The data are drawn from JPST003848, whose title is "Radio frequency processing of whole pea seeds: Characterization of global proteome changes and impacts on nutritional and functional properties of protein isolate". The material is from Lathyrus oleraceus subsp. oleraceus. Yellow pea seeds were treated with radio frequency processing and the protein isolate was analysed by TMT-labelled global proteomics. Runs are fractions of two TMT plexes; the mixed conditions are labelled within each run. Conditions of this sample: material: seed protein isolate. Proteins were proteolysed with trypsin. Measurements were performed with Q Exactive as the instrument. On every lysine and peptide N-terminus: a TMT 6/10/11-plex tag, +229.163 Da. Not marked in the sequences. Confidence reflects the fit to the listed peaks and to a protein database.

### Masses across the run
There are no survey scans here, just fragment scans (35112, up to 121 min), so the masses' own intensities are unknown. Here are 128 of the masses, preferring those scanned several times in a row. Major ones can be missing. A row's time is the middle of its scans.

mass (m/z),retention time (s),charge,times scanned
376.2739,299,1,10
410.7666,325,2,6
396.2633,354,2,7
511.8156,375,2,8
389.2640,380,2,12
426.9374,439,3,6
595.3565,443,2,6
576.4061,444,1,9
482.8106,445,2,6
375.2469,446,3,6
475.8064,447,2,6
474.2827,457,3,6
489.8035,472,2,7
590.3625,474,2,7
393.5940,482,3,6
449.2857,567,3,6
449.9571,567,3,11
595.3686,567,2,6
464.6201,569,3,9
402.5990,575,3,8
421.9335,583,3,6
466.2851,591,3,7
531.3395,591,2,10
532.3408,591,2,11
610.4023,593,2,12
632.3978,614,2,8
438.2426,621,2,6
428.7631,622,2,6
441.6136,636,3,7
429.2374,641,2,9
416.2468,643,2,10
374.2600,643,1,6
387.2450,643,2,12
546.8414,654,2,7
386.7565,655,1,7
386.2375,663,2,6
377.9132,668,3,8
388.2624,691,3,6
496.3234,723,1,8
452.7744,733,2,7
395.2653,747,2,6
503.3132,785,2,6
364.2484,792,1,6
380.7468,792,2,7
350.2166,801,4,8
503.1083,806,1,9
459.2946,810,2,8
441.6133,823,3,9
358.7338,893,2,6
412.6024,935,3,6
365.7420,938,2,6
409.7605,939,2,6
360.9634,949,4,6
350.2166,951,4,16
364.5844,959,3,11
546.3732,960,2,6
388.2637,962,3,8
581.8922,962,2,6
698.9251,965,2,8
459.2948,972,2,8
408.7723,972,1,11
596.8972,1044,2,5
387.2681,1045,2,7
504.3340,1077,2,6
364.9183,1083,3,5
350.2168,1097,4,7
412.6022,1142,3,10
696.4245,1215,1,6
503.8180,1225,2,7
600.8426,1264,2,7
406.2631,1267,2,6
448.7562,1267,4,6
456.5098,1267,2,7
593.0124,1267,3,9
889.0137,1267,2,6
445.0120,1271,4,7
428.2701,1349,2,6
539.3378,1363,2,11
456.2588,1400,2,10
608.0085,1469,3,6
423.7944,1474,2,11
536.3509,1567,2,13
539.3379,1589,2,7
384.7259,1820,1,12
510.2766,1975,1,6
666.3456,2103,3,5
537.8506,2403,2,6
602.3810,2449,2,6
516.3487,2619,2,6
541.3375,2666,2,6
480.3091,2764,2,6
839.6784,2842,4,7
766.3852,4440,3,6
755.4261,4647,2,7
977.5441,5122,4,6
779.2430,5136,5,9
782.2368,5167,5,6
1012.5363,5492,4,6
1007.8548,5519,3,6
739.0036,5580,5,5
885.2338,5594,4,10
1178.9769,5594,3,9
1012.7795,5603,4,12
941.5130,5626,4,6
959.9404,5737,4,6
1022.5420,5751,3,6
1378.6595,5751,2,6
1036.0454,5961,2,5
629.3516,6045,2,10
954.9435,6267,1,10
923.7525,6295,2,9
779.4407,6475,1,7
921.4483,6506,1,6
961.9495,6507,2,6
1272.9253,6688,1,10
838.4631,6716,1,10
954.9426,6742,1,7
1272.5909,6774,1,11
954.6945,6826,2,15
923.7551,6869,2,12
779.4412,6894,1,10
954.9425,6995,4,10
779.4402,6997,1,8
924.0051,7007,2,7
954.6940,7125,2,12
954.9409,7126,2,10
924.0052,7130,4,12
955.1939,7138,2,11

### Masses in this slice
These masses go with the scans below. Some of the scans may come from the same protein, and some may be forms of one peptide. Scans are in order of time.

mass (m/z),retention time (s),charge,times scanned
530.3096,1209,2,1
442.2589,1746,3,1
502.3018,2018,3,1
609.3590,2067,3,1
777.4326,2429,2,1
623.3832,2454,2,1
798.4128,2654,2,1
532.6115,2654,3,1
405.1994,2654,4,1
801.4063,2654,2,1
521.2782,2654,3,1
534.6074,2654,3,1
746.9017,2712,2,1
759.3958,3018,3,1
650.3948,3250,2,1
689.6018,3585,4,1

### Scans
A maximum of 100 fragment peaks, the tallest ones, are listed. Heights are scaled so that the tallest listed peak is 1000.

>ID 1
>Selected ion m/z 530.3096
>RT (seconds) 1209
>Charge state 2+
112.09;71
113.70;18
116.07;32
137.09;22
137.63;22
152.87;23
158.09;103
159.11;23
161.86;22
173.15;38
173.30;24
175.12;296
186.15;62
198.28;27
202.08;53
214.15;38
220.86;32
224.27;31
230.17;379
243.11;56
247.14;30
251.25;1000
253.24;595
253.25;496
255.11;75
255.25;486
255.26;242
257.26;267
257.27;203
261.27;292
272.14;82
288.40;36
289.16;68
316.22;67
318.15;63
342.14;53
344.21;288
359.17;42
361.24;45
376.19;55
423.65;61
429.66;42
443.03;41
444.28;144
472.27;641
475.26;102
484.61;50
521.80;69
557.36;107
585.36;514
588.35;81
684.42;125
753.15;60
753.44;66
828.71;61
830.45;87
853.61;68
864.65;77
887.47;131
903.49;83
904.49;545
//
First choice: NQLVSNR (almost certain)
Source protein: H(+)-transporting two-sector ATPase (atp8, A0A8A4HHB1, Lathyrus oleraceus)
Peak identities: 112.09: Imm-R-NH3, 158.09: y1-NH3, 175.12: y1, 230.17: tag ion, 272.14: y2-NH3, 289.16: y2, 316.22: a1, 344.21: b1, 359.17: y3-NH3, 376.19: y3, 444.28: a2, 472.27: b2, 475.26: y4, 521.80: parent-NH3^2, 557.36: a3, 585.36: b3, 588.35: y5, 684.42: b4, 753.44: b5-H2O

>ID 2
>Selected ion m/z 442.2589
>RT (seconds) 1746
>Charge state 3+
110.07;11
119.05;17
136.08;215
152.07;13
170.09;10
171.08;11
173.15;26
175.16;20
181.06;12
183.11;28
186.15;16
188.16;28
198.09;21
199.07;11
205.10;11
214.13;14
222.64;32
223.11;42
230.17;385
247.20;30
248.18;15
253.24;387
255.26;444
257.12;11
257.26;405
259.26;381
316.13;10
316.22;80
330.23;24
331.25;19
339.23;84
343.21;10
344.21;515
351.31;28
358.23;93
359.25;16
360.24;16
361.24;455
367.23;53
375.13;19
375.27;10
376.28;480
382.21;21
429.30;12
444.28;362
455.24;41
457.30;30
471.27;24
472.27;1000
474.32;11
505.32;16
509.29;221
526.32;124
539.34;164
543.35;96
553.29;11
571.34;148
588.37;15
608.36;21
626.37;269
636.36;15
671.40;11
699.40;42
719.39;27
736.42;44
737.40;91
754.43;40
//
First choice: NQVQSYK (almost certain)
Source protein: a variant or close relative of Cupin type-1 domain-containing protein (KIW84_050650, A0A9D5AEW2)
Peak identities: 136.08: Imm-Y, 230.17: tag ion, 316.22: a1, 344.21: b1, 359.25: y1-NH3, 376.28: y1, 444.28: a2, 455.24: b2-NH3, 472.27: b2, 539.34: y2, 543.35: a3, 571.34: b3, 608.36: y3-H2O, 626.37: y3, 671.40: a4, 699.40: b4, 736.42: y4-H2O, 737.40: y4-NH3, 754.43: y4

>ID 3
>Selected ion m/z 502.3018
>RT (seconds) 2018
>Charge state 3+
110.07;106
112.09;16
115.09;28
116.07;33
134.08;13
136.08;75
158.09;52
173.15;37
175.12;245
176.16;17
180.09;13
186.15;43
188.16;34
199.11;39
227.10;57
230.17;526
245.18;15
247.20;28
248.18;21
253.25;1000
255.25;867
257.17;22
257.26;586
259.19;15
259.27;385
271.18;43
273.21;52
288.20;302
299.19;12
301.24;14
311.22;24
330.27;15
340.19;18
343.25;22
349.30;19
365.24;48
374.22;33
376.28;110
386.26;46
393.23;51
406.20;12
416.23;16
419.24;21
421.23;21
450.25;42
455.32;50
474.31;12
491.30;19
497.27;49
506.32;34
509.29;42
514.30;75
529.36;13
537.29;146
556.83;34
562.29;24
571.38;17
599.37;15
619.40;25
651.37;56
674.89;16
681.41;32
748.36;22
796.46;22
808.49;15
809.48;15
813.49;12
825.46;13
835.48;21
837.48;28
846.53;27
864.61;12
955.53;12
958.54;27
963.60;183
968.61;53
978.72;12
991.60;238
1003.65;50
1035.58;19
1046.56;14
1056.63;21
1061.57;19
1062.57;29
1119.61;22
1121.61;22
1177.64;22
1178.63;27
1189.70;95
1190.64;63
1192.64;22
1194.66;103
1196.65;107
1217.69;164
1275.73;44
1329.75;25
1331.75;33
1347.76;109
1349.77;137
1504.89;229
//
First choice: YGSPKPEIR (almost certain)
Source protein: mitochondrial processing peptidase (KIW84_034697, A0A9D4Y4M4)
Peak identities: 112.09: Imm-R-NH3, 136.08: Imm-Y, 158.09: y1-NH3, 175.12: y1, 230.17: tag ion, 271.18: y2-NH3, 288.20: y2, 340.19: internal PEI, 365.24: a1, 393.23: b1, 450.25: b2, 497.27: y4-NH3, 509.29: a3, 514.30: y4, 537.29: b3, 556.83: y8^2, 599.37: internal GSPK, 681.41: internal PKPE, 963.60: a5, 968.61: y6, 991.60: b5, 1189.70: a7, 1217.69: b7, 1504.89: parent

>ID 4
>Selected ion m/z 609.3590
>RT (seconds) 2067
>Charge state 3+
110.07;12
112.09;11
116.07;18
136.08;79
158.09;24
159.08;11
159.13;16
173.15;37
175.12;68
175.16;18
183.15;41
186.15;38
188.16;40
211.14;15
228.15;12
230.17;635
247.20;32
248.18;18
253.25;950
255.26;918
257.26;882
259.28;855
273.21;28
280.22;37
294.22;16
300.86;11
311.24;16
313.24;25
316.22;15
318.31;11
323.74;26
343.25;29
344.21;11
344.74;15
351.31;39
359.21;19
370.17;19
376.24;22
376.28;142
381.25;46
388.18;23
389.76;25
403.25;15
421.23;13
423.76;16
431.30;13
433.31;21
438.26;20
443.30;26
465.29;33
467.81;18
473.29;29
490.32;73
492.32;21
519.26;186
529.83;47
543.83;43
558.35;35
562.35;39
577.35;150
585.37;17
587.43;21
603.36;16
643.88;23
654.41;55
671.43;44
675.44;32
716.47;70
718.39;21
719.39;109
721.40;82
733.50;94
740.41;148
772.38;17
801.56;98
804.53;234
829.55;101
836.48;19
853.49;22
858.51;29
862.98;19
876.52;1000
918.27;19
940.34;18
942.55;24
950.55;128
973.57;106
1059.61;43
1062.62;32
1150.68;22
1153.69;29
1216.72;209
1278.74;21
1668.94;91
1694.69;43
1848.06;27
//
First choice: KSSDPIYSNK (almost certain)
Source protein: a variant or close relative of Cupin type-1 domain-containing protein (KIW84_050650, A0A9D5AEW2)
Peak identities: 136.08: Imm-Y, 230.17: tag ion, 294.22: b1^2, 376.28: y1, 381.25: b3^2, 473.29: y2-NH3, 490.32: y2, 543.83: b6^2, 577.35: y3, 587.43: b1, 733.50: a3, 740.41: y4, 836.48: y5-NH3, 853.49: y5, 858.51: b4-H2O, 876.52: b4, 950.55: y6, 973.57: b5

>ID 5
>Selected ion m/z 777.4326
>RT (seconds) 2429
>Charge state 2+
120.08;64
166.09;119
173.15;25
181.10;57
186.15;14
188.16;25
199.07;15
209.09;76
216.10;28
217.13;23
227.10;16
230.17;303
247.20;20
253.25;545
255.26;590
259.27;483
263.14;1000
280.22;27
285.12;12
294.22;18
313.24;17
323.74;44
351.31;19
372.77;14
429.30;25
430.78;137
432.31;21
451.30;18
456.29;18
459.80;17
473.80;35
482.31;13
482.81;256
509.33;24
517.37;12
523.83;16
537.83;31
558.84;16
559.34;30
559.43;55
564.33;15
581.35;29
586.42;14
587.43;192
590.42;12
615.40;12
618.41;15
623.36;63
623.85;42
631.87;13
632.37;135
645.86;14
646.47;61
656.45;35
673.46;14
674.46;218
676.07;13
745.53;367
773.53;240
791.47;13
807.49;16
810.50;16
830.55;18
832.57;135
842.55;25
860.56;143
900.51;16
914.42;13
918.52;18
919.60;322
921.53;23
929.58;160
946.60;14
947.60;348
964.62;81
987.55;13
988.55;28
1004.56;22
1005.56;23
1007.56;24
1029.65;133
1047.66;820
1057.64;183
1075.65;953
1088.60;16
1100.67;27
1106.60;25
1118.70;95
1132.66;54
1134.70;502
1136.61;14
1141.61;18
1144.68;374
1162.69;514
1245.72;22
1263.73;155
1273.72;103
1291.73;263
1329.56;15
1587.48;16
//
First choice: KSVSSQSEPF (almost certain)
Source protein: a variant or close relative of Cupin type-1 domain-containing protein (KIW84_050650, A0A9D5AEW2)
Peak identities: 120.08: Imm-F, 166.09: y1, 209.09: internal EP-H2O, 216.10: internal SQ, 227.10: internal EP, 230.17: tag ion, 263.14: y2, 559.43: a1, 587.43: b1, 646.47: a2, 656.45: b2-H2O, 674.46: b2, 745.53: a3, 773.53: b3, 832.57: a4, 842.55: b4-H2O, 860.56: b4, 919.60: a5, 929.58: b5-H2O, 947.60: b5, 1047.66: a6, 1057.64: b6-H2O, 1075.65: b6, 1144.68: b7-H2O, 1162.69: b7, 1263.73: a8, 1273.72: b8-H2O, 1291.73: b8

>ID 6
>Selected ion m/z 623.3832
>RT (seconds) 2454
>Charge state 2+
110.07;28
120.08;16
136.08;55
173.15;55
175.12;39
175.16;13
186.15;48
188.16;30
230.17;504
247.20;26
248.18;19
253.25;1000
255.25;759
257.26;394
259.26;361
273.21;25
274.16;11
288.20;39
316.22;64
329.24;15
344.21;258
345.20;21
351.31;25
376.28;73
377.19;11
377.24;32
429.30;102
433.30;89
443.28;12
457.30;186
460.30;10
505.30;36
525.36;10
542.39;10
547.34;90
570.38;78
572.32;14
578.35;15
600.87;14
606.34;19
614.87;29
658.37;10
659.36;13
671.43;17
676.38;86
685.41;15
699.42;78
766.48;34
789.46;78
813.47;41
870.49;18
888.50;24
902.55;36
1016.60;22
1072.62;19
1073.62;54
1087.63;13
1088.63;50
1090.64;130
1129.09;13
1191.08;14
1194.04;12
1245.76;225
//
First choice: NLLENGK (almost certain)
Source protein: 26S proteasome non-ATPase regulatory subunit 13 B (KIW84_024065, A0A9D4YEL6)
Peak identities: 230.17: tag ion, 316.22: a1, 344.21: b1, 376.28: y1, 429.30: a2, 433.30: y2, 457.30: b2, 542.39: a3, 547.34: y3, 570.38: b3, 614.87: parent-NH3^2, 658.37: y4-H2O, 659.36: y4-NH3, 671.43: a4, 676.38: y4, 699.42: b4, 789.46: y5, 813.47: b5, 870.49: b6, 902.55: y6, 1245.76: parent

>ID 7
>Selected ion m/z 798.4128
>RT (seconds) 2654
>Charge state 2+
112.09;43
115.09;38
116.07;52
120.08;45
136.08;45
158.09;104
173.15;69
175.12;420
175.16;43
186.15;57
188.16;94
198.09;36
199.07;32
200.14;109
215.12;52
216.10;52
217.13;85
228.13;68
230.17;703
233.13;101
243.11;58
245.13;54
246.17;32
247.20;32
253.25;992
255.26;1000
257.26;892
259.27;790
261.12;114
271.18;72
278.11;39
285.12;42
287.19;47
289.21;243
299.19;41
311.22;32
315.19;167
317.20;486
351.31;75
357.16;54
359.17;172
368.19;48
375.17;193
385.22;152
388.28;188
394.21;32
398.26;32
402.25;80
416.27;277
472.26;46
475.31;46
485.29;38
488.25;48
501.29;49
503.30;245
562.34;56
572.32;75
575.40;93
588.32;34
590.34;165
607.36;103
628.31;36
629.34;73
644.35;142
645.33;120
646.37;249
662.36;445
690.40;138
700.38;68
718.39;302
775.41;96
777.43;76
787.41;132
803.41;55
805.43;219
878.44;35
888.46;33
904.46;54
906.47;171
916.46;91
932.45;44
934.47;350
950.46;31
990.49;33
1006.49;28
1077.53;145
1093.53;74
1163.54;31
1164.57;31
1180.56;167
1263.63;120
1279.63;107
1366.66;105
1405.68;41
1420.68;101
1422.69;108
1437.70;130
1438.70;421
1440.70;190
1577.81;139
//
First choice: SVSSQSEP[+15.9949]FNLR (more likely than not)
Source protein: a variant or close relative of Cupin type-1 domain-containing protein (KIW84_050650, A0A9D5AEW2), if the peptide is right
Peak identities: 112.09: Imm-R-NH3, 120.08: Imm-F, 158.09: y1-NH3, 175.12: y1, 230.17: tag ion, 271.18: y2-NH3, 289.21: a1, 317.20: b1, 375.17: internal P[+15.9949]FN, 385.22: y3-NH3, 388.28: a2, 398.26: b2-H2O, 402.25: y3, 416.27: b2, 475.31: a3, 485.29: b3-H2O, 488.25: internal P[+15.9949]FNL, 503.30: b3, 562.34: a4, 572.32: b4-H2O, 590.34: b4, 645.33: y5-NH3, 662.36: y5, 690.40: a5, 700.38: b5-H2O, 718.39: b5, 777.43: a6, 787.41: b6-H2O, 805.43: b6, 878.44: y7, 906.47: a7, 916.46: b7-H2O, 934.47: b7, 1006.49: y8, 1093.53: y9, 1163.54: y10-NH3, 1180.56: y10, 1279.63: y11

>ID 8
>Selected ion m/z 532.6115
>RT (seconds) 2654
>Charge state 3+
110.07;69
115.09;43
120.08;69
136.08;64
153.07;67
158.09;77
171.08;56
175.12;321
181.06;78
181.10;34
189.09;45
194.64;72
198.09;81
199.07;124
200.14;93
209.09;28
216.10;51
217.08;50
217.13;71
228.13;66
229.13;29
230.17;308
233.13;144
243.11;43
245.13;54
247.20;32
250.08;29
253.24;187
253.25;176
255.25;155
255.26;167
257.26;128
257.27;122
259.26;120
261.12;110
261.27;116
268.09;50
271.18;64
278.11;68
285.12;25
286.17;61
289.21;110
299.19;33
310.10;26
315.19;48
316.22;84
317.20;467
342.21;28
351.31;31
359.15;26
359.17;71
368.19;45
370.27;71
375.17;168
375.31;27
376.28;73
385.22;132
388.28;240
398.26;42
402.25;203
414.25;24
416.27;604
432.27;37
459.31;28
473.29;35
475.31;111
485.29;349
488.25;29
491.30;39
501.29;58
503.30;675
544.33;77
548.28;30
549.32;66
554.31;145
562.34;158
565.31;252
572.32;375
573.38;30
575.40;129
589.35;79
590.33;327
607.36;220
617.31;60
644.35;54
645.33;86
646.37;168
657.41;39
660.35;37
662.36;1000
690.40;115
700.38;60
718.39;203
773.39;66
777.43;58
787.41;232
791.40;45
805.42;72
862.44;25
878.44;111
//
First choice: SVSSQSEP[+15.9949]FNLR (about even)
Source protein: a variant or close relative of Cupin type-1 domain-containing protein (KIW84_050650, A0A9D5AEW2), if the peptide is right
Peak identities: 120.08: Imm-F, 158.09: y1-NH3, 175.12: y1, 189.09: internal SE-CO, 198.09: internal SQ-H2O, 199.07: internal SE-H2O, 200.14: internal NL-CO, 216.10: internal SQ, 217.08: internal SE, 228.13: internal NL, 230.17: tag ion, 233.13: internal P[+15.9949]F-CO, 261.12: internal P[+15.9949]F, 271.18: y2-NH3, 289.21: a1, 317.20: b1, 375.17: internal P[+15.9949]FN, 385.22: y3-NH3, 388.28: a2, 398.26: b2-H2O, 402.25: y3, 416.27: b2, 475.31: a3, 485.29: b3-H2O, 488.25: internal P[+15.9949]FNL, 503.30: b3, 549.32: y4, 562.34: a4, 572.32: b4-H2O, 590.33: b4, 645.33: y5-NH3, 662.36: y5, 690.40: a5, 700.38: b5-H2O, 718.39: b5, 773.39: y6-H2O, 777.43: a6, 787.41: b6-H2O, 791.40: y6, 805.42: b6, 878.44: y7

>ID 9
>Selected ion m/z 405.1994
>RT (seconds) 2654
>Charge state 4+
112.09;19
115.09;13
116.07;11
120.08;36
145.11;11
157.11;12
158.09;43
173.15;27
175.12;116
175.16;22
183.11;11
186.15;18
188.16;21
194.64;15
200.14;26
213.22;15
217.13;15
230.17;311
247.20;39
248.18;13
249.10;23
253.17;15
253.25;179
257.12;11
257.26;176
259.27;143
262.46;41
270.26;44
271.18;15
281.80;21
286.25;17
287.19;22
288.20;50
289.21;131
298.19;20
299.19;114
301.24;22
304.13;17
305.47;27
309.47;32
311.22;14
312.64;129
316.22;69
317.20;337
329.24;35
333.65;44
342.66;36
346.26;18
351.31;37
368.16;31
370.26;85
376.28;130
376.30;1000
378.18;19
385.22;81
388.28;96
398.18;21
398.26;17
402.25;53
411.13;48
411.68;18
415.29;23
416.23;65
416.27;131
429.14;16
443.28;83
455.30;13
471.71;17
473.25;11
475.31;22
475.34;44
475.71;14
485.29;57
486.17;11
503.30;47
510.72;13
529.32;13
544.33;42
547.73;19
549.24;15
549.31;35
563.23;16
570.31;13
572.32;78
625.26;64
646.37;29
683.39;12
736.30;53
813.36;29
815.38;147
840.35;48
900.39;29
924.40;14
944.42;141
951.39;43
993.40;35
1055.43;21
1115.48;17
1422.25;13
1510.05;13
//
First choice: SVSSQSEPFNLR plus a calcium ion in place of two protons (+37.947 Da), site not determined (highly likely)
Source protein: a variant or close relative of Cupin type-1 domain-containing protein (KIW84_050650, A0A9D5AEW2)
Peak identities: 112.09: Imm-R-NH3, 120.08: Imm-F, 157.11: y1-H2O, 158.09: y1-NH3, 175.12: y1, 230.17: tag ion, 271.18: y2-NH3, 288.20: y2, 289.21: a1, 317.20: b1, 385.22: y3-NH3, 388.28: a2, 398.18: y6-H2O^2, 398.26: b2-H2O, 402.25: y3, 416.27: b2, 475.31: a3, 485.29: b3-H2O, 503.30: b3, 549.24: y9-H2O^2, 549.31: y4, 572.32: b4-H2O, 646.37: y5, 813.36: y6, 900.39: y7, 1115.48: y9

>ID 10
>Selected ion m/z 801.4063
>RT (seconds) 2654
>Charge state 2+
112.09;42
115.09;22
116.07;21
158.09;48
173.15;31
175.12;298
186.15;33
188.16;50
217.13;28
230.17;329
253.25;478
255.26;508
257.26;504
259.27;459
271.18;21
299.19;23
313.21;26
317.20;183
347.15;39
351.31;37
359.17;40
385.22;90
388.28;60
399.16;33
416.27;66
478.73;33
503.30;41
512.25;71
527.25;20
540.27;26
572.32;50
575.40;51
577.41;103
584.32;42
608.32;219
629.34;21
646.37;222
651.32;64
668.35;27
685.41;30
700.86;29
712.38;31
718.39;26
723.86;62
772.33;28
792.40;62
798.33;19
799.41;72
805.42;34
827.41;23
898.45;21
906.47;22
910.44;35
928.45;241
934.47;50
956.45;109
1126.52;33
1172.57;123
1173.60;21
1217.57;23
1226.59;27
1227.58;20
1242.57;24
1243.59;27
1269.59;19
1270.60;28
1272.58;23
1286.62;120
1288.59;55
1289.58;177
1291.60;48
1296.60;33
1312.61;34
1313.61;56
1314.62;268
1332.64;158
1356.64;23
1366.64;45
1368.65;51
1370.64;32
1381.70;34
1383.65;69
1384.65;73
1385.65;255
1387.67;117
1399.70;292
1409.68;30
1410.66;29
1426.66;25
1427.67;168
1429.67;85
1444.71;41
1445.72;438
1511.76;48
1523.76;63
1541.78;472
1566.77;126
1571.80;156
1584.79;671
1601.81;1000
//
Against scan 9, the neutral mass is about 15.97 Da lighter. The peaks in common include that scan's b1, b2, b3, y1 and y5.
First choice: SVSSQSEPFNLR plus a sodium ion in place of a proton (+21.982 Da), site not determined (highly likely)
Source protein: a variant or close relative of Cupin type-1 domain-containing protein (KIW84_050650, A0A9D5AEW2)
Peak identities: 112.09: Imm-R-NH3, 158.09: y1-NH3, 175.12: y1, 230.17: tag ion, 271.18: y2-NH3, 317.20: b1, 385.22: y3-NH3, 388.28: a2, 416.27: b2, 503.30: b3, 572.32: b4-H2O, 629.34: y5-NH3, 646.37: y5, 718.39: b5, 792.40: parent-H2O^2, 805.42: b6, 928.45: a7, 956.45: b7, 1286.62: a10, 1296.60: b10-H2O, 1314.62: b10, 1409.68: b11-H2O, 1410.66: b11-NH3, 1601.81: parent

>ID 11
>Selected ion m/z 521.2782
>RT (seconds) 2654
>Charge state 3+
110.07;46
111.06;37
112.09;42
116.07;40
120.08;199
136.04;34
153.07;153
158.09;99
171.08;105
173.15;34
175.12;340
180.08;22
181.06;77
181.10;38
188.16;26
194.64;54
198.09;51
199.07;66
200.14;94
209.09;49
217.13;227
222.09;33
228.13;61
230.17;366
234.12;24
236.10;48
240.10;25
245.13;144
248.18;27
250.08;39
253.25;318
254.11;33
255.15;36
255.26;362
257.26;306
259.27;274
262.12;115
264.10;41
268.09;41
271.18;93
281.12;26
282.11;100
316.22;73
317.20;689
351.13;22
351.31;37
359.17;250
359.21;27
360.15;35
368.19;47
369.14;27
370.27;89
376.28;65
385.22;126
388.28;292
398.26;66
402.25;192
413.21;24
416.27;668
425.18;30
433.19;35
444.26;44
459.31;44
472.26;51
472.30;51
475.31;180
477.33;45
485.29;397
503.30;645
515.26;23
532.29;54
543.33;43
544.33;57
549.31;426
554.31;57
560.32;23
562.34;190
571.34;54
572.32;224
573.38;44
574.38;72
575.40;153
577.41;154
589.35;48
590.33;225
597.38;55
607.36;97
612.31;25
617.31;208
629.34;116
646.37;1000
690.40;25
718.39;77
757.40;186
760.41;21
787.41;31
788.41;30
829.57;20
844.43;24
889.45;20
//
Relative to scan 10, this peptide measures about 39.99 Da lighter. The peaks in common include that scan's b1, b2, b3, b5, y1 and y5.
First choice: SVSSQSE[-18.0106]PFNLR (more likely than not) or SVSSQS[-18.0106]EPFNLR (less likely)
Positional isomers that this scan does not fully resolve.
Source protein: a variant or close relative of Cupin type-1 domain-containing protein (KIW84_050650, A0A9D5AEW2)
Peak identities under the best match: 112.09: Imm-R-NH3, 120.08: Imm-F, 158.09: y1-NH3, 171.08: internal SE[-18.0106]-CO, 175.12: y1, 181.06: internal SE[-18.0106]-H2O, 181.10: internal E[-18.0106]P-CO, 199.07: internal SE[-18.0106], 200.14: internal NL-CO, 209.09: internal E[-18.0106]P, 217.13: internal PF-CO, 228.13: internal NL, 230.17: tag ion, 234.12: internal FN-CO, 245.13: internal PF, 262.12: internal FN, 271.18: y2-NH3, 317.20: b1, 359.17: internal PFN, 385.22: y3-NH3, 388.28: a2, 398.26: b2-H2O, 402.25: y3, 416.27: b2, 472.26: internal PFNL, 475.31: a3, 485.29: b3-H2O, 503.30: b3, 532.29: y4-NH3, 549.31: y4, 562.34: a4, 572.32: b4-H2O, 590.33: b4, 629.34: y5-NH3, 646.37: y5, 690.40: a5, 718.39: b5, 757.40: y6, 787.41: b6-H2O, 844.43: y7

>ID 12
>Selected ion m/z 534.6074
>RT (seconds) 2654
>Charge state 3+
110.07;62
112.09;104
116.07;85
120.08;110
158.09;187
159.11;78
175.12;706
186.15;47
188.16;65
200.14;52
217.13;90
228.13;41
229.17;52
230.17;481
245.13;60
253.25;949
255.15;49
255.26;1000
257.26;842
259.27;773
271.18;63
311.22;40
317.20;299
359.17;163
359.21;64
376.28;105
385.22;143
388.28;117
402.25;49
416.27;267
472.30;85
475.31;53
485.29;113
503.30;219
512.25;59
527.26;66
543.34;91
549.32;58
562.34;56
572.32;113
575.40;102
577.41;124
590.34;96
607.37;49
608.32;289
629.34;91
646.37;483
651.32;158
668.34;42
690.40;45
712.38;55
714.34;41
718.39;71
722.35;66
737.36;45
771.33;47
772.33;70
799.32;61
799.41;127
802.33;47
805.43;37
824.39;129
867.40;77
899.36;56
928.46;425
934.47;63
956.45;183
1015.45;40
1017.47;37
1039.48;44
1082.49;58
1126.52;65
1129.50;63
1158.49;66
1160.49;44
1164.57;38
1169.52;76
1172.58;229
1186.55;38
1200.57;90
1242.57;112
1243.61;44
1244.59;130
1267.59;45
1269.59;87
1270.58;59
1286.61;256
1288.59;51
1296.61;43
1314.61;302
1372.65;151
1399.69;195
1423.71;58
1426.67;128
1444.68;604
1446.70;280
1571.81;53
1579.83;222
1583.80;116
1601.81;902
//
The same neutral mass as scan 10, in a different charge state and at about the same time. Recurring here: scan 10's b2, b3, b5, b6, b7, b10, y1 and y5.
First choice: SVSSQSEPFNLR, carrying a sodium ion in place of a proton (+21.982 Da) at an undetermined site (highly likely)
Source protein: a variant or close relative of Cupin type-1 domain-containing protein (KIW84_050650, A0A9D5AEW2)
Peak identities: 112.09: Imm-R-NH3, 120.08: Imm-F, 158.09: y1-NH3, 175.12: y1, 230.17: tag ion, 271.18: y2-NH3, 317.20: b1, 359.17: internal PFN, 385.22: y3-NH3, 388.28: a2, 402.25: y3, 416.27: b2, 475.31: a3, 485.29: b3-H2O, 503.30: b3, 549.32: y4, 562.34: a4, 572.32: b4-H2O, 590.34: b4, 629.34: y5-NH3, 646.37: y5, 690.40: a5, 718.39: b5, 805.43: b6, 867.40: y7-NH3, 928.46: a7, 956.45: b7, 1082.49: y9-NH3, 1169.52: y10-NH3, 1172.58: a9, 1186.55: y10, 1200.57: b9, 1296.61: b10-H2O, 1314.61: b10, 1601.81: parent

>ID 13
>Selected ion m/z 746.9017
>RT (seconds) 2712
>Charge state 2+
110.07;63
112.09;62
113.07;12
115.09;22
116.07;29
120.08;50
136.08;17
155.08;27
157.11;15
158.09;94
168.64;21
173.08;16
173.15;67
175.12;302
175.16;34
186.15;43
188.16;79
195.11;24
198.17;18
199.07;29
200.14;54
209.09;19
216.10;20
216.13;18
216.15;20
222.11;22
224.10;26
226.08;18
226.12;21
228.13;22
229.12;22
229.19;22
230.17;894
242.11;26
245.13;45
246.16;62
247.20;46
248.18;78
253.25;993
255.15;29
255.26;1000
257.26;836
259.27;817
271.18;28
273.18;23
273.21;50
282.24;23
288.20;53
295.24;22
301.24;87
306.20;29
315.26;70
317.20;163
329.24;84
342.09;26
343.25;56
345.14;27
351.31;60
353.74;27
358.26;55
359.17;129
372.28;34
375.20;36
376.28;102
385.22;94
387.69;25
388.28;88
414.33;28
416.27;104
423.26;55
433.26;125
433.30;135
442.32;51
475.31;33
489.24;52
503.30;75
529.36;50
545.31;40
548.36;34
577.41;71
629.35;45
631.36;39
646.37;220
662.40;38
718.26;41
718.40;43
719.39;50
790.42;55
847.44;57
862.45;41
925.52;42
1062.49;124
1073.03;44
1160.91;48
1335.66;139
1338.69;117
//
Against scan 10, the neutral mass is about 109.01 Da lighter. Shared peaks include that scan's y1 and y5. Shifted by that mass: scan 10's b7 to 847.44 (b6 here).
First choice: VSSQSEPFNLR (almost certain)
Source protein: a variant or close relative of Cupin type-1 domain-containing protein (KIW84_050650, A0A9D5AEW2)
Peak identities: 112.09: Imm-R-NH3, 120.08: Imm-F, 157.11: y1-H2O, 158.09: y1-NH3, 175.12: y1, 230.17: tag ion, 271.18: y2-NH3, 288.20: y2, 301.24: a1, 329.24: b1, 385.22: y3-NH3, 388.28: a2, 416.27: b2, 475.31: a3, 503.30: b3, 629.35: y5-NH3, 631.36: b4, 646.37: y5, 718.40: b5, 847.44: b6, 862.45: y7

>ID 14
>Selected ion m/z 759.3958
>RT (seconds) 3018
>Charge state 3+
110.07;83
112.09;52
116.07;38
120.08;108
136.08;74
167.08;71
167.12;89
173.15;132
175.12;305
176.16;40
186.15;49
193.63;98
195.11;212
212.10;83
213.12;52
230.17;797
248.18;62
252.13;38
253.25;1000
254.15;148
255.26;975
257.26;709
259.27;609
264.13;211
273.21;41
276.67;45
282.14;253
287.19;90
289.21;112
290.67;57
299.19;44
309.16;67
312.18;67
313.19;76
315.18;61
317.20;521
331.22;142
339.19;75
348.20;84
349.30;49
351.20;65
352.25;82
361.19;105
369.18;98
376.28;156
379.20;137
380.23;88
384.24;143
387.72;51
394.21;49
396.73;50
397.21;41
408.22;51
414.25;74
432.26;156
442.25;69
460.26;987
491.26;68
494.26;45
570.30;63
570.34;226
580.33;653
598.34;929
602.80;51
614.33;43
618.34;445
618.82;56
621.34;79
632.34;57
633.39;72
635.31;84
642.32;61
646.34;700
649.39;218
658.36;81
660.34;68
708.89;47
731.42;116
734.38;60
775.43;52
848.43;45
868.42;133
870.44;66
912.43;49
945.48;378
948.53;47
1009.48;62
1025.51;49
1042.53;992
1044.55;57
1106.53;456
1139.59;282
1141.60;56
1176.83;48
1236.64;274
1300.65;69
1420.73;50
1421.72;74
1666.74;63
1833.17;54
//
First choice: SPPSPPPSPPPPNVM[+15.9949]VYDR (highly likely)
Source protein: mitochondrial processing peptidase (KIW84_034697, A0A9D4Y4M4)
Peak identities: 112.09: Imm-R-NH3, 136.08: Imm-Y, 175.12: y1, 230.17: tag ion, 289.21: a1, 317.20: b1, 414.25: b2, 570.34: a4, 580.33: b4-H2O, 598.34: b4, 635.31: y5-CH4SO, 734.38: y6-CH4SO, 848.43: y7-CH4SO, 912.43: y7, 945.48: y8-CH4SO, 1009.48: y8, 1042.53: y9-CH4SO, 1106.53: y9, 1139.59: y10-CH4SO, 1236.64: y11-CH4SO, 1300.65: y11, 1420.73: y13-CH4SO, 1421.72: y13-CH4SO isotope

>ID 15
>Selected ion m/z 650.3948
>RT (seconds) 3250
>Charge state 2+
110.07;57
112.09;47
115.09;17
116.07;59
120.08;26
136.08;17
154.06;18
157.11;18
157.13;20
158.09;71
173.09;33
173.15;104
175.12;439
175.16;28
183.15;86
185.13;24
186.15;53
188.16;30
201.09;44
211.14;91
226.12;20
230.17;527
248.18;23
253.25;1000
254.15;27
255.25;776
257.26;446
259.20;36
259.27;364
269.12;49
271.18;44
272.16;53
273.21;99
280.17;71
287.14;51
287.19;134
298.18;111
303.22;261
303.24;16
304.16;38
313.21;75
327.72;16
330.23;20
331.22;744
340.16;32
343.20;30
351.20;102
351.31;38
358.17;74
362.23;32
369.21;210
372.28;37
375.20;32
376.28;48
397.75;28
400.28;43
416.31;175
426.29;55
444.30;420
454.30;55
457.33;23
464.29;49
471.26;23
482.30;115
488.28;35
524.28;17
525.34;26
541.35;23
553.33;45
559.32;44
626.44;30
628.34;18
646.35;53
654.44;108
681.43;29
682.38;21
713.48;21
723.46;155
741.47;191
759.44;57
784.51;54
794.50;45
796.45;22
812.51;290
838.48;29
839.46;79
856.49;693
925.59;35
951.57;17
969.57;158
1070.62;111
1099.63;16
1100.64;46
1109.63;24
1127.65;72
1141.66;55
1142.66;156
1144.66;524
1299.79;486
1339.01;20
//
First choice: TIPLSAIAER (almost certain)
Source protein: 26S proteasome non-ATPase regulatory subunit 13 B (KIW84_024065, A0A9D4YEL6)
Peak identities: 112.09: Imm-R-NH3, 157.11: y1-H2O, 158.09: y1-NH3, 175.12: y1, 230.17: tag ion, 254.15: internal LSA-H2O, 272.16: internal LSA, 280.17: y5^2, 287.14: y2-NH3, 298.18: internal PLS, 303.22: a1, 304.16: y2, 331.22: b1, 343.20: internal SAIA, 358.17: y3-NH3, 369.21: internal PLSA, 375.20: y3, 416.31: a2, 426.29: b2-H2O, 444.30: b2, 471.26: y4-NH3, 482.30: internal PLSAI, 488.28: y4, 541.35: b3, 553.33: internal PLSAIA, 559.32: y5, 626.44: a4, 628.34: y6-H2O, 646.35: y6, 654.44: b4, 713.48: a5, 723.46: b5-H2O, 741.47: b5, 759.44: y7, 784.51: a6, 794.50: b6-H2O, 812.51: b6, 838.48: y8-H2O, 839.46: y8-NH3, 856.49: y8, 925.59: b7, 951.57: y9-H2O, 969.57: y9, 1299.79: parent

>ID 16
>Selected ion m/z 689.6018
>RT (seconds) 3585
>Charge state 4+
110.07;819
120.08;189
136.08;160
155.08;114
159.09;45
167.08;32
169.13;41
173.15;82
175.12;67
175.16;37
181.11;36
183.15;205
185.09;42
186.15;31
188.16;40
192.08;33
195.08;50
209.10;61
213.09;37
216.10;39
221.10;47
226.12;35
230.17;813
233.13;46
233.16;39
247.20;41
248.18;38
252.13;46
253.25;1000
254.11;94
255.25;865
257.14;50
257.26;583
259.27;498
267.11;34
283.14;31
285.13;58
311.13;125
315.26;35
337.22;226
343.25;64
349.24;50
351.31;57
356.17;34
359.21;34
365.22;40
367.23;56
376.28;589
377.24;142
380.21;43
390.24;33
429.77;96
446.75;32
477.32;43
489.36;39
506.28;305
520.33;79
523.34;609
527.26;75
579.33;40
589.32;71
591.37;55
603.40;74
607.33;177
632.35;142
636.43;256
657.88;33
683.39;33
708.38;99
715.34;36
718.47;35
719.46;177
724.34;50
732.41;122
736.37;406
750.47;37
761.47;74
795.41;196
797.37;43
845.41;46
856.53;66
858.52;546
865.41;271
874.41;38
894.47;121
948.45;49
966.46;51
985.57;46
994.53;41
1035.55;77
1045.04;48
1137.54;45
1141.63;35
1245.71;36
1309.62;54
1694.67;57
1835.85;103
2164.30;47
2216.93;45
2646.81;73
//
First choice: FETEETNGTAHFLEHM[+15.9949]IFK (almost certain)
Source protein: mitochondrial processing peptidase (KIW84_034697, A0A9D4Y4M4)
Peak identities: 110.07: Imm-H, 120.08: Imm-F, 230.17: tag ion, 349.24: a1, 356.17: internal AHF, 376.28: y1, 377.24: b1, 506.28: b2, 523.34: y2, 527.26: internal HFLE, 579.33: a3, 589.32: b3-H2O, 607.33: b3, 636.43: y3, 708.38: a4, 719.46: y4-CH4SO, 736.37: b4, 797.37: b12^2, 845.41: b13-NH3^2, 856.53: y5-CH4SO, 865.41: b5, 948.45: b6-H2O, 966.46: b6, 985.57: y6-CH4SO, 1137.54: b8, 1245.71: y8-CH4SO, 1309.62: b10, 1835.85: b14

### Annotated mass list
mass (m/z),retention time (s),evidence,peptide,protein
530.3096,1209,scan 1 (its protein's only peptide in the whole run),NQLVSNR,atp8 (rests on one peptide)
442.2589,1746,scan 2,NQVQSYK,a variant or close relative of Cupin type-1 domain-containing protein (A0A9D5AEW2)
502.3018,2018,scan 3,YGSPKPEIR,mitochondrial processing peptidase (A0A9D4Y4M4)
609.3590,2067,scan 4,KSSDPIYSNK,a variant or close relative of Cupin type-1 domain-containing protein (A0A9D5AEW2)
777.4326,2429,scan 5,KSVSSQSEPF,a variant or close relative of Cupin type-1 domain-containing protein (A0A9D5AEW2)
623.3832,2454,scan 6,NLLENGK,26S proteasome non-ATPase regulatory subunit 13 B (A0A9D4YEL6)
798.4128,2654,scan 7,SVSSQSEP[+15.9949]FNLR (uncertain),"a variant or close relative of Cupin type-1 domain-containing protein (A0A9D5AEW2), if the peptide is right"
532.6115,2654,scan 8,SVSSQSEP[+15.9949]FNLR (only a guess),"a variant or close relative of Cupin type-1 domain-containing protein (A0A9D5AEW2), if the peptide is right"
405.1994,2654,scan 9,"SVSSQSEPFNLR, carrying a calcium ion in place of two protons (+37.947 Da) at an undetermined site",a variant or close relative of Cupin type-1 domain-containing protein (A0A9D5AEW2)
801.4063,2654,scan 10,"SVSSQSEPFNLR and a sodium ion in place of a proton (+21.982 Da), position not fixed by the fragments",a variant or close relative of Cupin type-1 domain-containing protein (A0A9D5AEW2)
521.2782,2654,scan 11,SVSSQSE[-18.0106]PFNLR (site uncertain),a variant or close relative of Cupin type-1 domain-containing protein (A0A9D5AEW2)
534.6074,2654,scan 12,SVSSQSEPFNLR with a sodium ion in place of a proton (+21.982 Da) (unlocalised),a variant or close relative of Cupin type-1 domain-containing protein (A0A9D5AEW2)
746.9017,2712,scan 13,VSSQSEPFNLR,a variant or close relative of Cupin type-1 domain-containing protein (A0A9D5AEW2)
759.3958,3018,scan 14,SPPSPPPSPPPPNVM[+15.9949]VYDR,mitochondrial processing peptidase (A0A9D4Y4M4)
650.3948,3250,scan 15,TIPLSAIAER,26S proteasome non-ATPase regulatory subunit 13 B (A0A9D4YEL6)
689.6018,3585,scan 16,FETEETNGTAHFLEHM[+15.9949]IFK,mitochondrial processing peptidase (A0A9D4Y4M4)

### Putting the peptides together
- Scans 2, 4, 5, 9, 10, 11, 12 and 13: 5 peptides of Cupin type-1 domain-containing protein (KIW84_050650, A0A9D5AEW2) or of its close relatives. Scans 7 and 8 may belong here too.
- Scans 3, 14 and 16: 3 peptides of mitochondrial processing peptidase (KIW84_034697, A0A9D4Y4M4). These scans cover residues 39-57, 79-87 and 132-150 of its 532 residues.
- Scans 6 and 15: 2 peptides of 26S proteasome non-ATPase regulatory subunit 13 B (KIW84_024065, A0A9D4YEL6). These scans cover residues 137-143 and 299-308 of its 386 residues.